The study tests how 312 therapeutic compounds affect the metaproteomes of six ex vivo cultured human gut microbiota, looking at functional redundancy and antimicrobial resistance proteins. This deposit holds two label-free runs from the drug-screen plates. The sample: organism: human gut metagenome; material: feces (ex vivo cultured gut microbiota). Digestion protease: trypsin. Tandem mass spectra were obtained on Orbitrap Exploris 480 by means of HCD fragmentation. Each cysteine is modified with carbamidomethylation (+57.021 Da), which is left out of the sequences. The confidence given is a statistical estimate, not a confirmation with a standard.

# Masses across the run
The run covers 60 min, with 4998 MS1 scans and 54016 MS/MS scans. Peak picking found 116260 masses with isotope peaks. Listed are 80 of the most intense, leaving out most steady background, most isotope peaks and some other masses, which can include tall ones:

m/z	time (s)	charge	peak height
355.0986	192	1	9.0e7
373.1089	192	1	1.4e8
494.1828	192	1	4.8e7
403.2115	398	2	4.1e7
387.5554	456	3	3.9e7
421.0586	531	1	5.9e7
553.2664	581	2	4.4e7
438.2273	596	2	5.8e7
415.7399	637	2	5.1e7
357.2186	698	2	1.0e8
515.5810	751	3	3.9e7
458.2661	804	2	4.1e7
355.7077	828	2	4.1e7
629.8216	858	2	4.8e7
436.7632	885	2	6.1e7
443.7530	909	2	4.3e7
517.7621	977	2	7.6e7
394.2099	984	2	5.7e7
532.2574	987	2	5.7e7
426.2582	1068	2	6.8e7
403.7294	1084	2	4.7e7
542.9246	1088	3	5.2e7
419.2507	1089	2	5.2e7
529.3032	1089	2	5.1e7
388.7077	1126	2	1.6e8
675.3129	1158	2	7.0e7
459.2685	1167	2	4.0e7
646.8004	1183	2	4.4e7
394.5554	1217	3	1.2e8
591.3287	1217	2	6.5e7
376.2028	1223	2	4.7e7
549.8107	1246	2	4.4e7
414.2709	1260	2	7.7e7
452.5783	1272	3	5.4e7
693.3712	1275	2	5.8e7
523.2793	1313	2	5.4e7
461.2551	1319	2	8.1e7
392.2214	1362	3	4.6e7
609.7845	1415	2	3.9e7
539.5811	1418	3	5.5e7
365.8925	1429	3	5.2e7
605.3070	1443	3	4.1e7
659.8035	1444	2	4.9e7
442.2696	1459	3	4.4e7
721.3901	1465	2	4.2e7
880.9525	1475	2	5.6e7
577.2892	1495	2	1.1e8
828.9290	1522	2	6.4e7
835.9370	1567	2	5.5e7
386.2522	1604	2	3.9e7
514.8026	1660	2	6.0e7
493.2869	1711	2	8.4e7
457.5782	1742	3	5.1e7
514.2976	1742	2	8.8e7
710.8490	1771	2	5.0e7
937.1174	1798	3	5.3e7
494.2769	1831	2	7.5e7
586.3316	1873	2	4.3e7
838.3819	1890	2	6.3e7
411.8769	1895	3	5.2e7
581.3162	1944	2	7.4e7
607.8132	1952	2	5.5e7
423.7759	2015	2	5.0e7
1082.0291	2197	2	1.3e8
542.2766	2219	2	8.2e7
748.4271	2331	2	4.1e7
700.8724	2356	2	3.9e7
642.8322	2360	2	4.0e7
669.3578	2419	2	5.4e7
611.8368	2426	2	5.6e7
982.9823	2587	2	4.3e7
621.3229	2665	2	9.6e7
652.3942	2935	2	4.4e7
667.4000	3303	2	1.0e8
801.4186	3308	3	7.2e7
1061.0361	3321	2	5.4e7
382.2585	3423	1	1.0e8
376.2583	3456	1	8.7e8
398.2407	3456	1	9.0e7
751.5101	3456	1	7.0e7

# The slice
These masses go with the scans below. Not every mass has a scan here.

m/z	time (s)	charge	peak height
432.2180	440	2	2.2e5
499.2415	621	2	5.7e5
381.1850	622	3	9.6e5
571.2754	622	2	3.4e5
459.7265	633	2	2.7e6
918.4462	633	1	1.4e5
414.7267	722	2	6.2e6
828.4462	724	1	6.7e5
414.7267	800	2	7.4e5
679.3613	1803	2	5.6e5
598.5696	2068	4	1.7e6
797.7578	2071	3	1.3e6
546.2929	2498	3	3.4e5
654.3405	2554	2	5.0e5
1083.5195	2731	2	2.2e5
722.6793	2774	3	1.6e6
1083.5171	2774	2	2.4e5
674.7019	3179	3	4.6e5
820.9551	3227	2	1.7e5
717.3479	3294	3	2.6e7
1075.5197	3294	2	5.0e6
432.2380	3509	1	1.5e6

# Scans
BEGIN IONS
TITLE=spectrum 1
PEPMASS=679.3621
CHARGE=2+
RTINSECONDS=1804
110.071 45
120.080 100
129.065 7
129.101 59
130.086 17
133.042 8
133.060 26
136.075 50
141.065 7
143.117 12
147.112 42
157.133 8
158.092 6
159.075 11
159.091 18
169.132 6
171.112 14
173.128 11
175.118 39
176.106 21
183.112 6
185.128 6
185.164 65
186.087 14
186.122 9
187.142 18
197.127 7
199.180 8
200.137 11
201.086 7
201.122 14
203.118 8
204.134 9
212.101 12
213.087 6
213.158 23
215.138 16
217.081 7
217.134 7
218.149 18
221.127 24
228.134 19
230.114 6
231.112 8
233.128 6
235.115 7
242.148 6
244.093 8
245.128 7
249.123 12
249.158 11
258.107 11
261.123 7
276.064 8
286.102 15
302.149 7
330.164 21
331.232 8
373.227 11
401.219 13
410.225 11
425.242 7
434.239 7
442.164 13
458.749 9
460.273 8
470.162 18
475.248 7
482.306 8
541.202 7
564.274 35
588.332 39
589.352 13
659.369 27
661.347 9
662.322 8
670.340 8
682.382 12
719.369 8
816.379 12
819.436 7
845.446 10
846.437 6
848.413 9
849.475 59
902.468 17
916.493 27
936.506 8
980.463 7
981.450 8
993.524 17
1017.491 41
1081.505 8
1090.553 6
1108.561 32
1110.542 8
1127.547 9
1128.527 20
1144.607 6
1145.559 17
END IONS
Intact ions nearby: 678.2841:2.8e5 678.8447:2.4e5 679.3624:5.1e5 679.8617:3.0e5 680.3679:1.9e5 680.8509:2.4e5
Peaks accounted for: 129.101 is y1-H2O, 130.086 is y1-NH3, 147.112 is y1, 159.091 is Imm-W, 185.164 is a2, 200.137 is y2-H2O, 201.122 is y2-NH3, 213.158 is b2, 218.149 is y2, 258.107 is int(GAE), 331.232 is y3, 460.273 is y4, 564.274 is y11-H2O(2+), 588.332 is y6, 659.369 is y7, 845.446 is y8, 902.468 is y9, 1017.491 is y10, 1127.547 is y11-H2O, 1128.527 is y11-NH3, 1145.559 is y11
Proposed sequence: IVQN[+0.9840]GWAGAELAK
How sure: 0.90
Other contenders: -

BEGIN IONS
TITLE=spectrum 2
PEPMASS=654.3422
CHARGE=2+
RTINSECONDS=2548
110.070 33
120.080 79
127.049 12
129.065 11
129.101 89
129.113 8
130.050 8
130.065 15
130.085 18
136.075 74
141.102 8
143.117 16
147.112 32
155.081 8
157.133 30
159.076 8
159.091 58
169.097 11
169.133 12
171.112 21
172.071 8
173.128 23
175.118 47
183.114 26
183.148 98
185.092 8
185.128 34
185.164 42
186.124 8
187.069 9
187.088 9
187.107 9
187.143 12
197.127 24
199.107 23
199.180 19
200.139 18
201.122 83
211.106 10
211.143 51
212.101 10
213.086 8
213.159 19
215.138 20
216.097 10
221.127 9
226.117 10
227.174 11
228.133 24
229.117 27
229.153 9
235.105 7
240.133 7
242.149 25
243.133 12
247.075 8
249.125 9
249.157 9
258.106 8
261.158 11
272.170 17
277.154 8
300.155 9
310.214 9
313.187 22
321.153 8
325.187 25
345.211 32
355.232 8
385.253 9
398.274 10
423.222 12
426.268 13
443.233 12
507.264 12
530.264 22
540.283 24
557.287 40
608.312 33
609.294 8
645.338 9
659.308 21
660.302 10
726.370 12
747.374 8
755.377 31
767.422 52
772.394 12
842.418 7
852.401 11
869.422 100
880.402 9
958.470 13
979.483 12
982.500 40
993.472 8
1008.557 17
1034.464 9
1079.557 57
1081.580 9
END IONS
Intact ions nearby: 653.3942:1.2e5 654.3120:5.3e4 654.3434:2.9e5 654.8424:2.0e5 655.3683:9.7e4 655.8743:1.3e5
Peaks accounted for: 120.080 is Imm-F, 129.113 is Imm-R, 201.122 is a2, 211.106 is b2-H2O, 229.117 is b2, 325.187 is int(PLN), 507.264 is y4, 540.283 is y9(2+), 608.312 is y5, 645.338 is prec-H2O(2+), 755.377 is y6, 852.401 is y7-NH3, 869.422 is y7, 982.500 is y8, 1079.557 is y9
Proposed sequence: EVPLNFTNFRA
How sure: 0.95
Other contenders: -

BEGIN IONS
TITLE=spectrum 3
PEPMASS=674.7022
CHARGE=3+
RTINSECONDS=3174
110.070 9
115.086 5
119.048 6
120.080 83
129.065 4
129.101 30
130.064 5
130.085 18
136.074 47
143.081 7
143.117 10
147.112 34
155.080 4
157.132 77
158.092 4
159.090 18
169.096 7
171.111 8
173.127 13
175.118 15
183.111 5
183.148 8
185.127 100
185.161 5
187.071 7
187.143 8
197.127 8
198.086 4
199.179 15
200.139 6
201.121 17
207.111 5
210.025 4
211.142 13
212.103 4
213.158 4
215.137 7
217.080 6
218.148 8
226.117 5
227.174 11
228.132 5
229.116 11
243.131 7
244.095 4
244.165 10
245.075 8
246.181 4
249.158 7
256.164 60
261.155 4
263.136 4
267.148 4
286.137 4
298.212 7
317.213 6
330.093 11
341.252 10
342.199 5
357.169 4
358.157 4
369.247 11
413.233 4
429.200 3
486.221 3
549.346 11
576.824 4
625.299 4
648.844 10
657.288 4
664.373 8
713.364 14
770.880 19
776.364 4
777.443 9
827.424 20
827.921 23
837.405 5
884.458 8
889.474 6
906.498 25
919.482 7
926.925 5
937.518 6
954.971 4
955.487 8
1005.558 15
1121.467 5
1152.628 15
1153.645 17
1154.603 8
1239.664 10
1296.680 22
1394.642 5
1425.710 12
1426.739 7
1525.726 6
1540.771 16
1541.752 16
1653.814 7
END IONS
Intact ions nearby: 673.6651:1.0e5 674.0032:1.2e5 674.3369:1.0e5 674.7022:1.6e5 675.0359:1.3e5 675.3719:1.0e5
Peaks accounted for: 115.086 is int(AA-CO), 120.080 is Imm-F, 129.101 is y1-H2O, 130.085 is y1-NH3, 143.081 is int(AA), 147.112 is y1, 157.132 is a2, 185.127 is b2, 187.071 is int(EG), 197.127 is y3(2+), 199.179 is int(LL-CO), 201.121 is int(LD-CO), 215.137 is int(EL-CO), 217.080 is int(DE-CO), 227.174 is int(LL), 229.116 is int(LD), 243.131 is int(EL), 245.075 is int(DE), 246.181 is y2, 256.164 is b3, 298.212 is int(ALL), 341.252 is a4, 342.199 is int(LLD), 358.157 is int(LDE), 369.247 is b4, 549.346 is y4, 576.824 is y9(2+), 648.844 is y11(2+), 664.373 is y5, 713.364 is y12(2+), 770.880 is y13(2+), 827.424 is y14(2+), 827.921 is y14(2+) M+1, 889.474 is y7-NH3, 906.498 is y7, 919.482 is y16(2+), 1005.558 is y8, 1152.628 is y9, 1239.664 is y10, 1296.680 is y11, 1425.710 is y12, 1540.771 is y13
Proposed sequence: IAALLDEGSFVELDRFVK
How sure: 0.99
Other contenders: -

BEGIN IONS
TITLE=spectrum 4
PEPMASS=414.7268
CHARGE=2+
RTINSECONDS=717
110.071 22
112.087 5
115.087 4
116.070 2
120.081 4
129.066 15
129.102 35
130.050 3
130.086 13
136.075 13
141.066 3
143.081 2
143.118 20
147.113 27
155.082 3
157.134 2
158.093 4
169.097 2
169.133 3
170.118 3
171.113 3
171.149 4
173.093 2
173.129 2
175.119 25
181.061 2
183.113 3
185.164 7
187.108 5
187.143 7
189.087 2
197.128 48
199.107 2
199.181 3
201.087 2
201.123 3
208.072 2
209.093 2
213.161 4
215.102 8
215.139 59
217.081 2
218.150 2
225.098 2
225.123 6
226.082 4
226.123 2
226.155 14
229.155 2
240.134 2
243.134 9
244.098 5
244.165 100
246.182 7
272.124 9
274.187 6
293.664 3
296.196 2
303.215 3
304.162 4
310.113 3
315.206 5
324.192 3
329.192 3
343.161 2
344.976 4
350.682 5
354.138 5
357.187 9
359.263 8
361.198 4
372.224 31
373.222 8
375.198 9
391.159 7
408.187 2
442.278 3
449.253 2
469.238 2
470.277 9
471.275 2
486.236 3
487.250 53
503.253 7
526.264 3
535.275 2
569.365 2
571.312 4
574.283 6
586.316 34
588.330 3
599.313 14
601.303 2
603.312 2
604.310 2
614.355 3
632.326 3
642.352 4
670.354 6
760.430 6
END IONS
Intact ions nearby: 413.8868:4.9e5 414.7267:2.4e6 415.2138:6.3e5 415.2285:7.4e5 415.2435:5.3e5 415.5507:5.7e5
Peaks accounted for: 129.066 is int(GA), 129.102 is y1-H2O, 130.086 is y1-NH3, 147.113 is y1, 169.097 is int(AP), 185.164 is int(IV-CO), 187.108 is int(VD-CO), 213.161 is int(IV), 215.102 is int(VD), 215.139 is a2, 225.123 is b2-H2O, 226.155 is y2-H2O, 243.134 is b2, 244.165 is y2, 272.124 is int(VDG), 293.664 is y6(2+), 315.206 is y3, 324.192 is b3-H2O, 343.161 is int(VDGA), 372.224 is y4, 469.238 is y5-H2O, 487.250 is y5, 586.316 is y6
Proposed sequence: EIVDGAPK
How sure: 0.99
Other contenders: -
Probable co-eluting peptide: RAELEAAQAER (3+), giving 175.119 is y1, 304.162 is y2, 357.187 is b3, 375.198 is y3, 503.253 is y4, 599.313 is b5, 670.354 is b6

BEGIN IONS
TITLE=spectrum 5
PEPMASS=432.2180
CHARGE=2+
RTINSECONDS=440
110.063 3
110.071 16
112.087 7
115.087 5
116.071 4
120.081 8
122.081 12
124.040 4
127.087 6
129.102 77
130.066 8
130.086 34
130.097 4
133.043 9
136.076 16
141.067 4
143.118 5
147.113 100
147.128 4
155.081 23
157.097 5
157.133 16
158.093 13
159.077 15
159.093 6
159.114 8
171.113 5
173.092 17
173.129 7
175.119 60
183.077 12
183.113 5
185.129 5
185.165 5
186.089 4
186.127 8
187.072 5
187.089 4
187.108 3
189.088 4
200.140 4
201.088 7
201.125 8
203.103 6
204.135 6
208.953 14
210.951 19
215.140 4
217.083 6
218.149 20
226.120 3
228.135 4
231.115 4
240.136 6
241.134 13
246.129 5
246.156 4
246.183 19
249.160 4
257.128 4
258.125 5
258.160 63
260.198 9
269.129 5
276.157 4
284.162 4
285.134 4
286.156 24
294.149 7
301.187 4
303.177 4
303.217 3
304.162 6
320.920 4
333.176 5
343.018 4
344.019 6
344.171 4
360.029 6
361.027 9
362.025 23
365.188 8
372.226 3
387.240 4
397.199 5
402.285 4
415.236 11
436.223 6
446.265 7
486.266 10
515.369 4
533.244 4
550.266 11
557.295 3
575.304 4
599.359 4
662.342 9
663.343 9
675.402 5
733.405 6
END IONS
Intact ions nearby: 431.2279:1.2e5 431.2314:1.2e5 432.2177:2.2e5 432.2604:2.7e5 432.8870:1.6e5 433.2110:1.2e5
Peaks accounted for: 129.102 is y1-H2O, 130.086 is y1-NH3, 147.113 is y1, 173.092 is a2, 183.077 is b2-H2O, 201.088 is b2, 294.149 is y2, 301.187 is y3-CH4SO, 365.188 is y3, 372.226 is y4-CH4SO, 436.223 is y4, 486.266 is y5-CH4SO, 533.244 is y5-NH3, 550.266 is y5, 663.343 is y6
Proposed sequence: EAINAAM[+15.9949]K
How sure: 0.95
Other contenders: -

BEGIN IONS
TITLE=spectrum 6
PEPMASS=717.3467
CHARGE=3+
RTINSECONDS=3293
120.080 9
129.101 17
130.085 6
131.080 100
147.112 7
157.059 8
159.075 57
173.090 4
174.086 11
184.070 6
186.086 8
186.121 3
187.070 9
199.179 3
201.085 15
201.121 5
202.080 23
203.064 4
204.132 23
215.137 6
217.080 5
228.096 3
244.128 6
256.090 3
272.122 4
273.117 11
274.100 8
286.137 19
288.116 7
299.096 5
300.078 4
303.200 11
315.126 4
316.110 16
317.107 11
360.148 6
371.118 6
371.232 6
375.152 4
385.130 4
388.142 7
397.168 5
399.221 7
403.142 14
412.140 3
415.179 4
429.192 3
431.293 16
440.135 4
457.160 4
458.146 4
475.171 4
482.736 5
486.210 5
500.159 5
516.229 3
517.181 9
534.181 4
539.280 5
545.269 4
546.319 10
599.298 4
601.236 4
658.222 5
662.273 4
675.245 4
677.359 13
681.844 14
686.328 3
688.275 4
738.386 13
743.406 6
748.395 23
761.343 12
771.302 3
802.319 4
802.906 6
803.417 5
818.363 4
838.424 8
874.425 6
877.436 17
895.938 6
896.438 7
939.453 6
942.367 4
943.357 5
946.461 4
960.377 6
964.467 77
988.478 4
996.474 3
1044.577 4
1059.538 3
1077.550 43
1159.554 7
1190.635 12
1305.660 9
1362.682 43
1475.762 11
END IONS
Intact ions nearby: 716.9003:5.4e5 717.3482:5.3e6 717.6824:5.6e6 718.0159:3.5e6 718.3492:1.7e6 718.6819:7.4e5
Peaks accounted for: 129.101 is y1-H2O, 130.085 is y1-NH3, 131.080 is a2, 147.112 is y1, 159.075 is b2, 173.090 is int(AE-CO), 174.086 is int(NS-CO), 184.070 is int(NS-H2O), 186.086 is int(AN), 186.121 is y2-H2O, 187.070 is int(DA), 201.085 is int(AE), 201.121 is int(IS), 202.080 is int(NS), 203.064 is int(SD), 204.132 is y2, 217.080 is int(SE), 244.128 is int(DK), 256.090 is b3-NH3, 273.117 is b3, 274.100 is int(SDA), 286.137 is int(IGD), 288.116 is int(SEA), 299.096 is int(NSD-H2O), 303.200 is y3, 316.110 is int(DAE), 317.107 is int(NSD), 360.148 is b4, 388.142 is int(ANSD), 399.221 is int(IGDI), 403.142 is int(SDAE), 415.179 is int(EIGD), 429.192 is int(DAEI), 431.293 is y4, 457.160 is b5-H2O, 458.146 is b5-NH3, 475.171 is b5, 482.736 is y9(2+), 539.280 is y10(2+), 546.319 is y5, 658.222 is b7-NH3, 675.245 is b7, 677.359 is y6, 681.844 is y13(2+), 738.386 is y14(2+), 748.395 is y7, 771.302 is b8-NH3, 802.906 is y15(2+), 838.424 is y16(2+), 877.436 is y8, 895.938 is y17(2+), 896.438 is y17(2+) M+1, 939.453 is y18(2+), 942.367 is b10-H2O, 943.357 is b10-NH3, 946.461 is y9-H2O, 960.377 is b10, 964.467 is y9, 996.474 is y19(2+), 1059.538 is y10-H2O, 1077.550 is y10, 1190.635 is y11, 1305.660 is y12, 1362.682 is y13, 1475.762 is y14
Proposed sequence: SANSDAEIGDIISEAMDKVGK
How sure: 0.99
Other contenders: -

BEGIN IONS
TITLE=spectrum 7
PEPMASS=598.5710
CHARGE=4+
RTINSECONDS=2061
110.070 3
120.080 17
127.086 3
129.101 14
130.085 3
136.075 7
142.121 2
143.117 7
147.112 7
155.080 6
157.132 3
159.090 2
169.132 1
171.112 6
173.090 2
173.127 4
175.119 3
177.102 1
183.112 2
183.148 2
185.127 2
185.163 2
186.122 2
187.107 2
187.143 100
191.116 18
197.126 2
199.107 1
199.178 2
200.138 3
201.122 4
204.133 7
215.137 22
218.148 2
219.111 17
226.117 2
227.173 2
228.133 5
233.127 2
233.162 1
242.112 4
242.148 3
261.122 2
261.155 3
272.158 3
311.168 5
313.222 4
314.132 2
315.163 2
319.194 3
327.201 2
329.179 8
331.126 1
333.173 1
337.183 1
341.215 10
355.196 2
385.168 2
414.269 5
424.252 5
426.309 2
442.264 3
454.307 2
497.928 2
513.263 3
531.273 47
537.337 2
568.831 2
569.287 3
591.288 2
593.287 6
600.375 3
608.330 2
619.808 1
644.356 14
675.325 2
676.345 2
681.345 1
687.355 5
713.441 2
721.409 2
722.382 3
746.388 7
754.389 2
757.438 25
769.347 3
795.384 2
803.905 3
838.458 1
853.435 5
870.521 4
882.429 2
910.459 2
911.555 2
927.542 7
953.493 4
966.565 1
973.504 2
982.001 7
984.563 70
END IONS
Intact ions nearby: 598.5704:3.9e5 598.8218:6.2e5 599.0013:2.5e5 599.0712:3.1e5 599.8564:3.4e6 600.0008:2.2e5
Peaks accounted for: 120.080 is Imm-F, 129.101 is y1-H2O, 130.085 is y1-NH3, 136.075 is Imm-Y, 147.112 is y1, 186.122 is y2-H2O, 187.107 is y2-NH3, 191.116 is a2, 204.133 is y2, 219.111 is b2, 242.112 is int(PGS), 315.163 is y3-H2O, 333.173 is y3, 355.196 is int(LPGS), 497.928 is y13(3+), 569.287 is y10(2+), 593.287 is y5, 687.355 is y19(3+), 746.388 is y13(2+), 795.384 is y7, 803.905 is y14(2+), 853.435 is y15(2+), 953.493 is y17(2+), 982.001 is y18(2+)
Proposed sequence: AFLPGSLVDTRPVKDTTPYEGK
How sure: 0.99
Other contenders: -

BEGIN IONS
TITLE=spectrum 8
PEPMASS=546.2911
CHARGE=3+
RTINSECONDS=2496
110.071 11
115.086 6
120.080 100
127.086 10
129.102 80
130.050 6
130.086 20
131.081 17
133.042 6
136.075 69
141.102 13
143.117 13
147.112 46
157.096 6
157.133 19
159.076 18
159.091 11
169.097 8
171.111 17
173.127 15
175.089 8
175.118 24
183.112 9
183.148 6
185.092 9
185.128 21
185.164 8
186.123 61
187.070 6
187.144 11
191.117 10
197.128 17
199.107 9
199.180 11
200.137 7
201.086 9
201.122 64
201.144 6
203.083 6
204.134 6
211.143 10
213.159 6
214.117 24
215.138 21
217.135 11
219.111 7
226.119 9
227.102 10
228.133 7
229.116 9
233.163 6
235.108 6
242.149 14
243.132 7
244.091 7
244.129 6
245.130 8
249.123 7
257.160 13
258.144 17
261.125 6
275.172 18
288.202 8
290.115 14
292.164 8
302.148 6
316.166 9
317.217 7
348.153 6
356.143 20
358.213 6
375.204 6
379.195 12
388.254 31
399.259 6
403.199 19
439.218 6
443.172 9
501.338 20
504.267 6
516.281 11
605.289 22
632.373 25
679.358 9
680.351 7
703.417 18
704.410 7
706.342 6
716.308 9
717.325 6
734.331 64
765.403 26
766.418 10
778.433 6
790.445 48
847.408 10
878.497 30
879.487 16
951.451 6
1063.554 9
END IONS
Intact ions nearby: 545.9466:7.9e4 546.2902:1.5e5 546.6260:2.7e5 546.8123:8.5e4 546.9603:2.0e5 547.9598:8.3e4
Peaks accounted for: 129.102 is y1-H2O, 130.086 is y1-NH3, 136.075 is Imm-Y, 147.112 is y1, 257.160 is y2-H2O, 258.144 is y2-NH3, 275.172 is y2, 290.115 is int(SAM), 292.164 is b2, 316.166 is int(AMI), 348.153 is int(YSP), 356.143 is int(PEE), 358.213 is int(MIL), 379.195 is b3, 388.254 is y3, 403.199 is int(ISAM), 443.172 is int(SPEE), 501.338 is y4, 605.289 is b5, 632.373 is y5, 703.417 is y6, 734.331 is b6, 790.445 is y7, 847.408 is b7
Proposed sequence: KYSPEEISAMILQK
How sure: 0.99
Other contenders: -

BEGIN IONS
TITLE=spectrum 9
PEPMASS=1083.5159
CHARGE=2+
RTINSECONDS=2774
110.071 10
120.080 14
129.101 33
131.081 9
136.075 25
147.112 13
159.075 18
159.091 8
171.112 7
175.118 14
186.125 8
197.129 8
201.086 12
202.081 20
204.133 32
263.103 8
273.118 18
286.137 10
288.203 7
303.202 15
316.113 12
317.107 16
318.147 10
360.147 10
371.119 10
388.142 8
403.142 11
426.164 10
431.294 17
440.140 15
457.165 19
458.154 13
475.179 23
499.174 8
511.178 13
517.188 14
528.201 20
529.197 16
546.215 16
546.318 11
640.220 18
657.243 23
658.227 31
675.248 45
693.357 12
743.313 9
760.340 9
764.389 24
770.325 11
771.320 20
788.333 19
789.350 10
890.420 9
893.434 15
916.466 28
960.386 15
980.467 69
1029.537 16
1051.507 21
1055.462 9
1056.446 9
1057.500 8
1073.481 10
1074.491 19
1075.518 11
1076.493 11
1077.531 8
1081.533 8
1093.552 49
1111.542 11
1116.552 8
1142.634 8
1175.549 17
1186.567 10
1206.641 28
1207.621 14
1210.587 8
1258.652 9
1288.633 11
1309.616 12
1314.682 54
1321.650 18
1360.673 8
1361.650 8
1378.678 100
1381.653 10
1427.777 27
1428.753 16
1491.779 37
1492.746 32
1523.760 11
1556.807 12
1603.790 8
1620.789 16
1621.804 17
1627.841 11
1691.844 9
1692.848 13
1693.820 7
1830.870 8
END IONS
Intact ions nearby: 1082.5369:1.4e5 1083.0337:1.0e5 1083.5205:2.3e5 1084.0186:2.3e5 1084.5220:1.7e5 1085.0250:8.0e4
Compared with scan 6, the neutral mass is about 16.00 Da heavier. The peaks in common include that scan's b5, b7, b10, y1, y2, y3, y4 and y5. Shifted by that mass: scan 6's y6 to 693.357, y7 to 764.389, y8 to 893.434, y9 to 980.467, y10 to 1093.552.
Peaks accounted for: 129.101 is y1-H2O, 131.081 is a2, 147.112 is y1, 159.075 is b2, 171.112 is int(IG), 186.125 is y2-H2O, 201.086 is int(AE), 202.081 is int(NS), 204.133 is y2, 273.118 is b3, 286.137 is int(IGD), 303.202 is y3, 316.113 is int(DAE), 317.107 is int(NSD), 360.147 is b4, 388.142 is int(ANSD), 403.142 is int(SDAE), 431.294 is y4, 457.165 is b5-H2O, 458.154 is b5-NH3, 475.179 is b5, 528.201 is b6-H2O, 529.197 is b6-NH3, 546.215 is b6, 546.318 is y5, 657.243 is b7-H2O, 658.227 is b7-NH3, 675.248 is b7, 693.357 is y6, 760.340 is a8, 764.389 is y7, 770.325 is b8-H2O, 771.320 is b8-NH3, 788.333 is b8, 893.434 is y8, 916.466 is y9-CH4SO, 960.386 is b10, 980.467 is y9, 1051.507 is prec-CH4SO(2+), 1055.462 is b11-H2O, 1056.446 is b11-NH3, 1073.481 is b11, 1074.491 is prec-H2O(2+), 1093.552 is y10, 1142.634 is y11-CH4SO, 1186.567 is b12, 1206.641 is y11, 1314.682 is y13-CH4SO, 1321.650 is y12, 1360.673 is y13-H2O, 1361.650 is y13-NH3, 1378.678 is y13, 1491.779 is y14, 1556.807 is y15-CH4SO, 1603.790 is y15-NH3, 1620.789 is y15, 1621.804 is y15 M+1, 1627.841 is y16-CH4SO, 1691.844 is y16, 1692.848 is y16 M+1
Proposed sequence: SANSDAEIGDIISEAM[+15.9949]DKVGK
How sure: 0.99
Other contenders: -

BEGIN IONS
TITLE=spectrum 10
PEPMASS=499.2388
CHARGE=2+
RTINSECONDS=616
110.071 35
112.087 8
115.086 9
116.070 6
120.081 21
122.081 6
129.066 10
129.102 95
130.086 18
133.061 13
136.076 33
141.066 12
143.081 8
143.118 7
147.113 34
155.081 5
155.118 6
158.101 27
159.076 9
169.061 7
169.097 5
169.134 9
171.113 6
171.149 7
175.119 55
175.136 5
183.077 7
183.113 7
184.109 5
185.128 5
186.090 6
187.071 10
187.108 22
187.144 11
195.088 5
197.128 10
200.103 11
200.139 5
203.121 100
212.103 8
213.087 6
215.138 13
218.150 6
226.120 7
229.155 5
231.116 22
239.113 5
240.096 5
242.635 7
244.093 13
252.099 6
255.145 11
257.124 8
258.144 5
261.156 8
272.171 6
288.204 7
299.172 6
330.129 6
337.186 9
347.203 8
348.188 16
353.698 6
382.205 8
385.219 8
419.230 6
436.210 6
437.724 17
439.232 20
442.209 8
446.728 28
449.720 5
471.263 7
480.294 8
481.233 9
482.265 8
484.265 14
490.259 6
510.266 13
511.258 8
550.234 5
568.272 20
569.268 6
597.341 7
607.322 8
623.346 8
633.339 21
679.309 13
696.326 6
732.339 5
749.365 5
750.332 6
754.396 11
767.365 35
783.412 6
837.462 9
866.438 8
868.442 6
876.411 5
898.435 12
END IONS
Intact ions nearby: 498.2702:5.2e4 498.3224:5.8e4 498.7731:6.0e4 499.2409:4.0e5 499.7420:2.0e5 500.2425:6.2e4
Peaks accounted for: 129.102 is y1-H2O, 130.086 is y1-NH3, 136.076 is Imm-Y, 147.113 is y1, 203.121 is a2, 231.116 is b2, 257.124 is int(AQG), 261.156 is y2, 299.172 is int(VAQ), 348.188 is y3, 568.272 is y5, 679.309 is y6-NH3, 696.326 is y6, 767.365 is y7, 866.438 is y8
Proposed sequence: MVAQGYSNK
How sure: 0.90
Other contenders: -
Probable co-eluting peptide: VDDALHATR (2+), giving 175.119 is y1, 330.129 is b3, 347.203 is y3, 484.265 is y4, 783.412 is y7, 898.435 is y8

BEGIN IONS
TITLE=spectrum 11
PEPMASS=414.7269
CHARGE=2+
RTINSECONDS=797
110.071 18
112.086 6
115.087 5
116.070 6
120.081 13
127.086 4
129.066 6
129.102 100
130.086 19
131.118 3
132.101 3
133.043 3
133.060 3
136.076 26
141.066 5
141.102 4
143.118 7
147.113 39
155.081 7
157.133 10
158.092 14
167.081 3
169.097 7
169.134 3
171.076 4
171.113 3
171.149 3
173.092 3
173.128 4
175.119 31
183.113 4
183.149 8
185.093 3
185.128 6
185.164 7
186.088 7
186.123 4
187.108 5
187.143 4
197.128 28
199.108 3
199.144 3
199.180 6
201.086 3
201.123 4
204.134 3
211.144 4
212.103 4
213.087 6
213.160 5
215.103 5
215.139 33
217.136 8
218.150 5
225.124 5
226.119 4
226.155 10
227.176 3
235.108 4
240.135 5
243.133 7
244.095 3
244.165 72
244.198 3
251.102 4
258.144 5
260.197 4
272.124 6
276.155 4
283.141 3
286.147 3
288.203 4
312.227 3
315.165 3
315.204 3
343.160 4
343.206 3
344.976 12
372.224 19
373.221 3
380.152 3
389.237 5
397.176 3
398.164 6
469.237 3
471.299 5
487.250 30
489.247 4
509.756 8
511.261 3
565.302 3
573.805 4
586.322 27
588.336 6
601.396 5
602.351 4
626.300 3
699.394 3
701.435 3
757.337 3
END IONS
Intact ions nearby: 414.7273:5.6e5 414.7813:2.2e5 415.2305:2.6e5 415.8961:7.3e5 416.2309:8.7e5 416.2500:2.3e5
Same precursor as scan 4. The peaks in common include scan 4's b2, y1, y2, y3, y4, y5 and y6.
Peaks accounted for: 129.102 is y1-H2O, 130.086 is y1-NH3, 147.113 is y1, 215.139 is a2, 225.124 is b2-H2O, 226.119 is int(GAP), 226.155 is y2-H2O, 243.133 is b2, 244.165 is y2, 272.124 is int(VDG), 315.204 is y3, 343.160 is int(VDGA), 372.224 is y4, 469.237 is y5-H2O, 487.250 is y5, 586.322 is y6
Proposed sequence: EIVDGAPK
How sure: 0.99
Other contenders: -

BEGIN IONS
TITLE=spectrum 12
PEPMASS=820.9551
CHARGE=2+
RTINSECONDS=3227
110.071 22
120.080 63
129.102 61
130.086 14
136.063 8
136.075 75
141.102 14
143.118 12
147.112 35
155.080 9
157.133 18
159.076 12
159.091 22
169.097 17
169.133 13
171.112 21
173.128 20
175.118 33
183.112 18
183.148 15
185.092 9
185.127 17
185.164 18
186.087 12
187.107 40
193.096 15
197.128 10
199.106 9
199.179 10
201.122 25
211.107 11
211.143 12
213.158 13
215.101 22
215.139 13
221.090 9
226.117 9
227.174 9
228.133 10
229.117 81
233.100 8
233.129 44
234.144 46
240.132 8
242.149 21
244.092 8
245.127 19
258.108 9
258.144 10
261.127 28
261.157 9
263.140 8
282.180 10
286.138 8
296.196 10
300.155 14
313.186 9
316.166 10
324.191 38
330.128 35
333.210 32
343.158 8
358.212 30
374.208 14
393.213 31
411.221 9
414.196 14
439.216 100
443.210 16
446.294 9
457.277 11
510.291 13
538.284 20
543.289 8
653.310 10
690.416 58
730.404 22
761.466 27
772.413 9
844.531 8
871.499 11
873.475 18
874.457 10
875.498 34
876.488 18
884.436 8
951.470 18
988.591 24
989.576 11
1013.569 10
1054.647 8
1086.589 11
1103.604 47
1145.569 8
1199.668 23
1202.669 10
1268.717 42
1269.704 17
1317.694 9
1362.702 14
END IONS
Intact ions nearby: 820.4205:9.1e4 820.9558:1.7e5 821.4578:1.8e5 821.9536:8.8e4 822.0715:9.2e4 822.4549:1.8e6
Peaks accounted for: 120.080 is Imm-F, 129.102 is y1-H2O, 130.086 is y1-NH3, 147.112 is y1, 183.112 is a2, 193.096 is b2-H2O, 211.107 is b2, 234.144 is y2, 296.196 is a3, 324.191 is b3, 333.210 is y3, 343.158 is int(DLN), 358.212 is int(PFI), 411.221 is a4, 439.216 is b4, 446.294 is y4, 457.277 is int(PFIV), 690.416 is y6, 730.404 is y7-NH3, 951.470 is b9, 1202.669 is y11, 1317.694 is y12
Proposed sequence: [-17.0265]-QVIDIDLNGPFIVSK
How sure: 0.90
Other contenders: -

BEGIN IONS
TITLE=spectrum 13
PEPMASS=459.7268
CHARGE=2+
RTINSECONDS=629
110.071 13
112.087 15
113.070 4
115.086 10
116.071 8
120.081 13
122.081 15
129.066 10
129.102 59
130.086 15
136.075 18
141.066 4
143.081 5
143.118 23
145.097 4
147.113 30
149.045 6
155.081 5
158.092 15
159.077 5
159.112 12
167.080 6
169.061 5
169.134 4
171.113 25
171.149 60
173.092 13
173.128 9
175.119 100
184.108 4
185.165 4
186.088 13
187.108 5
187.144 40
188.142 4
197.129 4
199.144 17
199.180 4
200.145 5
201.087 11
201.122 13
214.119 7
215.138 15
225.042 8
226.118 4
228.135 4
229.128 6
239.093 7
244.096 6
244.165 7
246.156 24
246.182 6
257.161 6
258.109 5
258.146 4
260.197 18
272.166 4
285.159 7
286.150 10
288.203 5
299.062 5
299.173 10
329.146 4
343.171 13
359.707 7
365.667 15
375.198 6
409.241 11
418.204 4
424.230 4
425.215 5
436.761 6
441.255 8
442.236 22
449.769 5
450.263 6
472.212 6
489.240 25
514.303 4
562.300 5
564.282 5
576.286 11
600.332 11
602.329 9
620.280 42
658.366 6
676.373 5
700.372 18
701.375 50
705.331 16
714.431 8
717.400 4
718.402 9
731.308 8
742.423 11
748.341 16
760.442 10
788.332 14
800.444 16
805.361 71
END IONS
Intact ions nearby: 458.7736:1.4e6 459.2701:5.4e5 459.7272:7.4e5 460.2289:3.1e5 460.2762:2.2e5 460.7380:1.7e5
Peaks accounted for: 112.087 is Imm-R-NH3, 143.118 is a2, 158.092 is y1-NH3, 171.113 is b2, 175.119 is y1, 229.128 is y2-NH3, 246.156 is y2, 299.173 is b3, 365.667 is y6-H2O(2+), 375.198 is y3, 472.212 is y4-NH3, 489.240 is y4, 620.280 is y5, 731.308 is y6-NH3, 748.341 is y6, 788.332 is y7-NH3, 805.361 is y7
Proposed sequence: LGQMNEAR
How sure: 0.99
Other contenders: -

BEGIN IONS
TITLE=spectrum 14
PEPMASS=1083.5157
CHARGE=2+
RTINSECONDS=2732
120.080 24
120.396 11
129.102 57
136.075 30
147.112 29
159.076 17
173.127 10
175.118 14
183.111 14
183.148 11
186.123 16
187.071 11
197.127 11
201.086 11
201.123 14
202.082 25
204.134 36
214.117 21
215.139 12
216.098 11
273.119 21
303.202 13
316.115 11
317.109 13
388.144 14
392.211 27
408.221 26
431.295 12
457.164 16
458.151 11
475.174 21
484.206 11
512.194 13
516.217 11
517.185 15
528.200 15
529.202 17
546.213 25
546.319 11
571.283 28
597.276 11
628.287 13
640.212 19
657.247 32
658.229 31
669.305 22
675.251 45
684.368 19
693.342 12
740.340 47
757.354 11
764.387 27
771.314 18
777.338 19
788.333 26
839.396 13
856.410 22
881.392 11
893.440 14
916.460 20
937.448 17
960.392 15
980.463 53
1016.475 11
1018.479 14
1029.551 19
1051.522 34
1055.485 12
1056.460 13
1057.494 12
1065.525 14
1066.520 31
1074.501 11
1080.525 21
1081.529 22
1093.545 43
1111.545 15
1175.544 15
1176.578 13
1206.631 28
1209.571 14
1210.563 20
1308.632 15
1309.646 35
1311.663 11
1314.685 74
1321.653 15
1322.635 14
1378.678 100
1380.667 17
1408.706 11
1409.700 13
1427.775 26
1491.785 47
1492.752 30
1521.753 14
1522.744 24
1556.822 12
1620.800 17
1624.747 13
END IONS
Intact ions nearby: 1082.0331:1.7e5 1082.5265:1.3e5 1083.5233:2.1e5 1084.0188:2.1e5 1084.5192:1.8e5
The same precursor as scan 9. Shared peaks include that scan's y8, y9, y10, y11, y12, y13, y14 and y15.
Peaks accounted for: 129.102 is y1-H2O, 147.112 is y1, 159.076 is b2, 186.123 is y2-H2O, 204.134 is y2, 273.119 is b3, 303.202 is y3, 317.109 is int(NSD), 388.144 is int(ANSD), 431.295 is y4, 457.164 is b5-H2O, 458.151 is b5-NH3, 475.174 is b5, 528.200 is b6-H2O, 546.213 is b6, 546.319 is y5, 657.247 is b7-H2O, 658.229 is b7-NH3, 675.251 is b7, 693.342 is y6, 764.387 is y7, 771.314 is b8-NH3, 788.333 is b8, 893.440 is y8, 960.392 is b10, 980.463 is y9, 1029.551 is y10-CH4SO, 1056.460 is b11-NH3, 1074.501 is prec-H2O(2+), 1093.545 is y10, 1206.631 is y11, 1314.685 is y13-CH4SO, 1321.653 is y12, 1378.678 is y13, 1491.785 is y14, 1620.800 is y15
Proposed sequence: SANSDAEIGDIISEAM[+15.9949]DKVGK
How sure: 0.99
Other contenders: -

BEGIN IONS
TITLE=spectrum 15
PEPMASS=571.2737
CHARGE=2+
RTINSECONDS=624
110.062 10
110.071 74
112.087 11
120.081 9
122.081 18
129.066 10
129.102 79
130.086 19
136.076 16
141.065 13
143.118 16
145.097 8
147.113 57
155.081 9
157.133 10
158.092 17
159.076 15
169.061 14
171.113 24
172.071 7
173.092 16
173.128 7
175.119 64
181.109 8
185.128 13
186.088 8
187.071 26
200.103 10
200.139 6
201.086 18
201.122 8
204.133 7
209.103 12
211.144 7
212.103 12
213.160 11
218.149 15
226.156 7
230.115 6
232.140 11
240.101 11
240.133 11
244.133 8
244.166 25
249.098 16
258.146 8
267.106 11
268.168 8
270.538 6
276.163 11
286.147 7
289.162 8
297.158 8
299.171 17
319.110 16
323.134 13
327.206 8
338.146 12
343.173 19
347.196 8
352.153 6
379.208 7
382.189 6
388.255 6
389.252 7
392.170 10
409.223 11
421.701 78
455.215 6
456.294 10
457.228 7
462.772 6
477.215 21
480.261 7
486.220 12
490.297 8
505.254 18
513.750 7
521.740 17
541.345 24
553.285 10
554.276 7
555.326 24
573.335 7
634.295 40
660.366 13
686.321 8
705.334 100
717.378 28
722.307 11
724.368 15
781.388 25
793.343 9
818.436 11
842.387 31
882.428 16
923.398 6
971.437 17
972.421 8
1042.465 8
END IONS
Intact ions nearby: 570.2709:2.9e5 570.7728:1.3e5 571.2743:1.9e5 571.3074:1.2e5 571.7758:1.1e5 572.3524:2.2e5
Peaks accounted for: 110.071 is Imm-H, 112.087 is Imm-R-NH3, 143.118 is a2, 158.092 is y1-NH3, 171.113 is b2, 175.119 is y1, 232.140 is y2, 338.146 is int(AEH), 392.170 is y3, 421.701 is y7(2+), 477.215 is y8-H2O(2+), 486.220 is y8(2+), 505.254 is y4, 521.740 is y9(2+), 634.295 is y5, 705.334 is y6, 842.387 is y7, 971.437 is y8, 1042.465 is y9
Proposed sequence: VAEHAEICGR
How sure: 0.99
Other contenders: -
Probable co-eluting peptide: EGATGSM[+15.9949]TLTR (2+), giving 187.071 is b2, 389.252 is y3, 490.297 is y4, 724.368 is y6, 781.388 is y7, 882.428 is y8

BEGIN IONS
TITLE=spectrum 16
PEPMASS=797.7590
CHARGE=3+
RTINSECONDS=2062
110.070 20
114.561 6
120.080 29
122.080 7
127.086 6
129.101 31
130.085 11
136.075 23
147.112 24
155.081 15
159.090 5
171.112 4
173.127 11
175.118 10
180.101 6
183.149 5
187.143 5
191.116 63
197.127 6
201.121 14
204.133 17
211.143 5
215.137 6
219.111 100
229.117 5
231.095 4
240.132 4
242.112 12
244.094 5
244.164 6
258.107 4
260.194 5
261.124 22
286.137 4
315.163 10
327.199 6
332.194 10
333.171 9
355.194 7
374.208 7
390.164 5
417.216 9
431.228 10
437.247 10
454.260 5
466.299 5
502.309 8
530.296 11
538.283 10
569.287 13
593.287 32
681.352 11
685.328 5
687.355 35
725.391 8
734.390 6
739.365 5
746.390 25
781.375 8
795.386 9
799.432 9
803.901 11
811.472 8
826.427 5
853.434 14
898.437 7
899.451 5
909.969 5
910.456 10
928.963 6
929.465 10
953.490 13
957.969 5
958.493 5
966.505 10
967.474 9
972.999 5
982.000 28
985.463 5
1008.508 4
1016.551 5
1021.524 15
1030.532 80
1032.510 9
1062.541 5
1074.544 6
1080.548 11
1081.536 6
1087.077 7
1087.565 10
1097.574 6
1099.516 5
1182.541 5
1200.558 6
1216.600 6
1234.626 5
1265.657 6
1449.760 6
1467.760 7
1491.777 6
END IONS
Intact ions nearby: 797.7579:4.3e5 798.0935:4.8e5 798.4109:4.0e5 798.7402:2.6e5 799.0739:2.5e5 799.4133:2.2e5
Same neutral mass as scan 7, in a different charge state and at about the same time. The peaks in common include scan 7's y5, y7, y10(2+), y13(2+), y14(2+), y15(2+), y17(2+) and y18(2+).
Peaks accounted for: 120.080 is Imm-F, 127.086 is int(PG-CO), 129.101 is y1-H2O, 130.085 is y1-NH3, 136.075 is Imm-Y, 147.112 is y1, 155.081 is int(PG), 173.127 is int(SL-CO), 183.149 is int(LP-CO), 191.116 is a2, 197.127 is int(PV), 201.121 is int(SL), 204.133 is y2, 211.143 is int(LP), 219.111 is b2, 242.112 is int(PGS), 315.163 is y3-H2O, 332.194 is b3, 333.171 is y3, 355.194 is int(LPGS), 390.164 is int(PYE), 454.260 is int(PGSLV), 569.287 is y10(2+), 593.287 is y5, 687.355 is y12-NH3(2+), 746.390 is y13(2+), 795.386 is y7, 803.901 is y14(2+), 853.434 is y15(2+), 909.969 is y16(2+), 953.490 is y17(2+), 972.999 is y18-H2O(2+), 982.000 is y18(2+), 1021.524 is b19-NH3(2+), 1030.532 is y19(2+), 1087.077 is y20(2+), 1216.600 is y11-H2O, 1234.626 is y11, 1491.777 is y13
Proposed sequence: AFLPGSLVDTRPVKDTTPYEGK
How sure: 0.99
Other contenders: -

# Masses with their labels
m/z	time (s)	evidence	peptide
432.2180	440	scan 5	EAINAAM[+15.9949]K
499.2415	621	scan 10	MVAQGYSNK
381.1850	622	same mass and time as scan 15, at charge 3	VAEHAEICGR
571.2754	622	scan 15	VAEHAEICGR
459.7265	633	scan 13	LGQMNEAR
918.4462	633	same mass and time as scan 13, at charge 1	LGQMNEAR
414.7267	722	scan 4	EIVDGAPK
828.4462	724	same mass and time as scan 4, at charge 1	EIVDGAPK
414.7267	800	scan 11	EIVDGAPK
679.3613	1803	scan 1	IVQN[+0.9840]GWAGAELAK
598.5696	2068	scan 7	AFLPGSLVDTRPVKDTTPYEGK
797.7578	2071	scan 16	AFLPGSLVDTRPVKDTTPYEGK
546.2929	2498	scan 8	KYSPEEISAMILQK
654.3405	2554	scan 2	EVPLNFTNFRA
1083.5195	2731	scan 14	SANSDAEIGDIISEAM[+15.9949]DKVGK
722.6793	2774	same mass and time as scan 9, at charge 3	SANSDAEIGDIISEAM[+15.9949]DKVGK
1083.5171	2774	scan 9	SANSDAEIGDIISEAM[+15.9949]DKVGK
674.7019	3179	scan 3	IAALLDEGSFVELDRFVK
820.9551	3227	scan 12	[-17.0265]-QVIDIDLNGPFIVSK
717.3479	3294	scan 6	SANSDAEIGDIISEAMDKVGK
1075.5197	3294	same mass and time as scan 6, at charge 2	SANSDAEIGDIISEAMDKVGK
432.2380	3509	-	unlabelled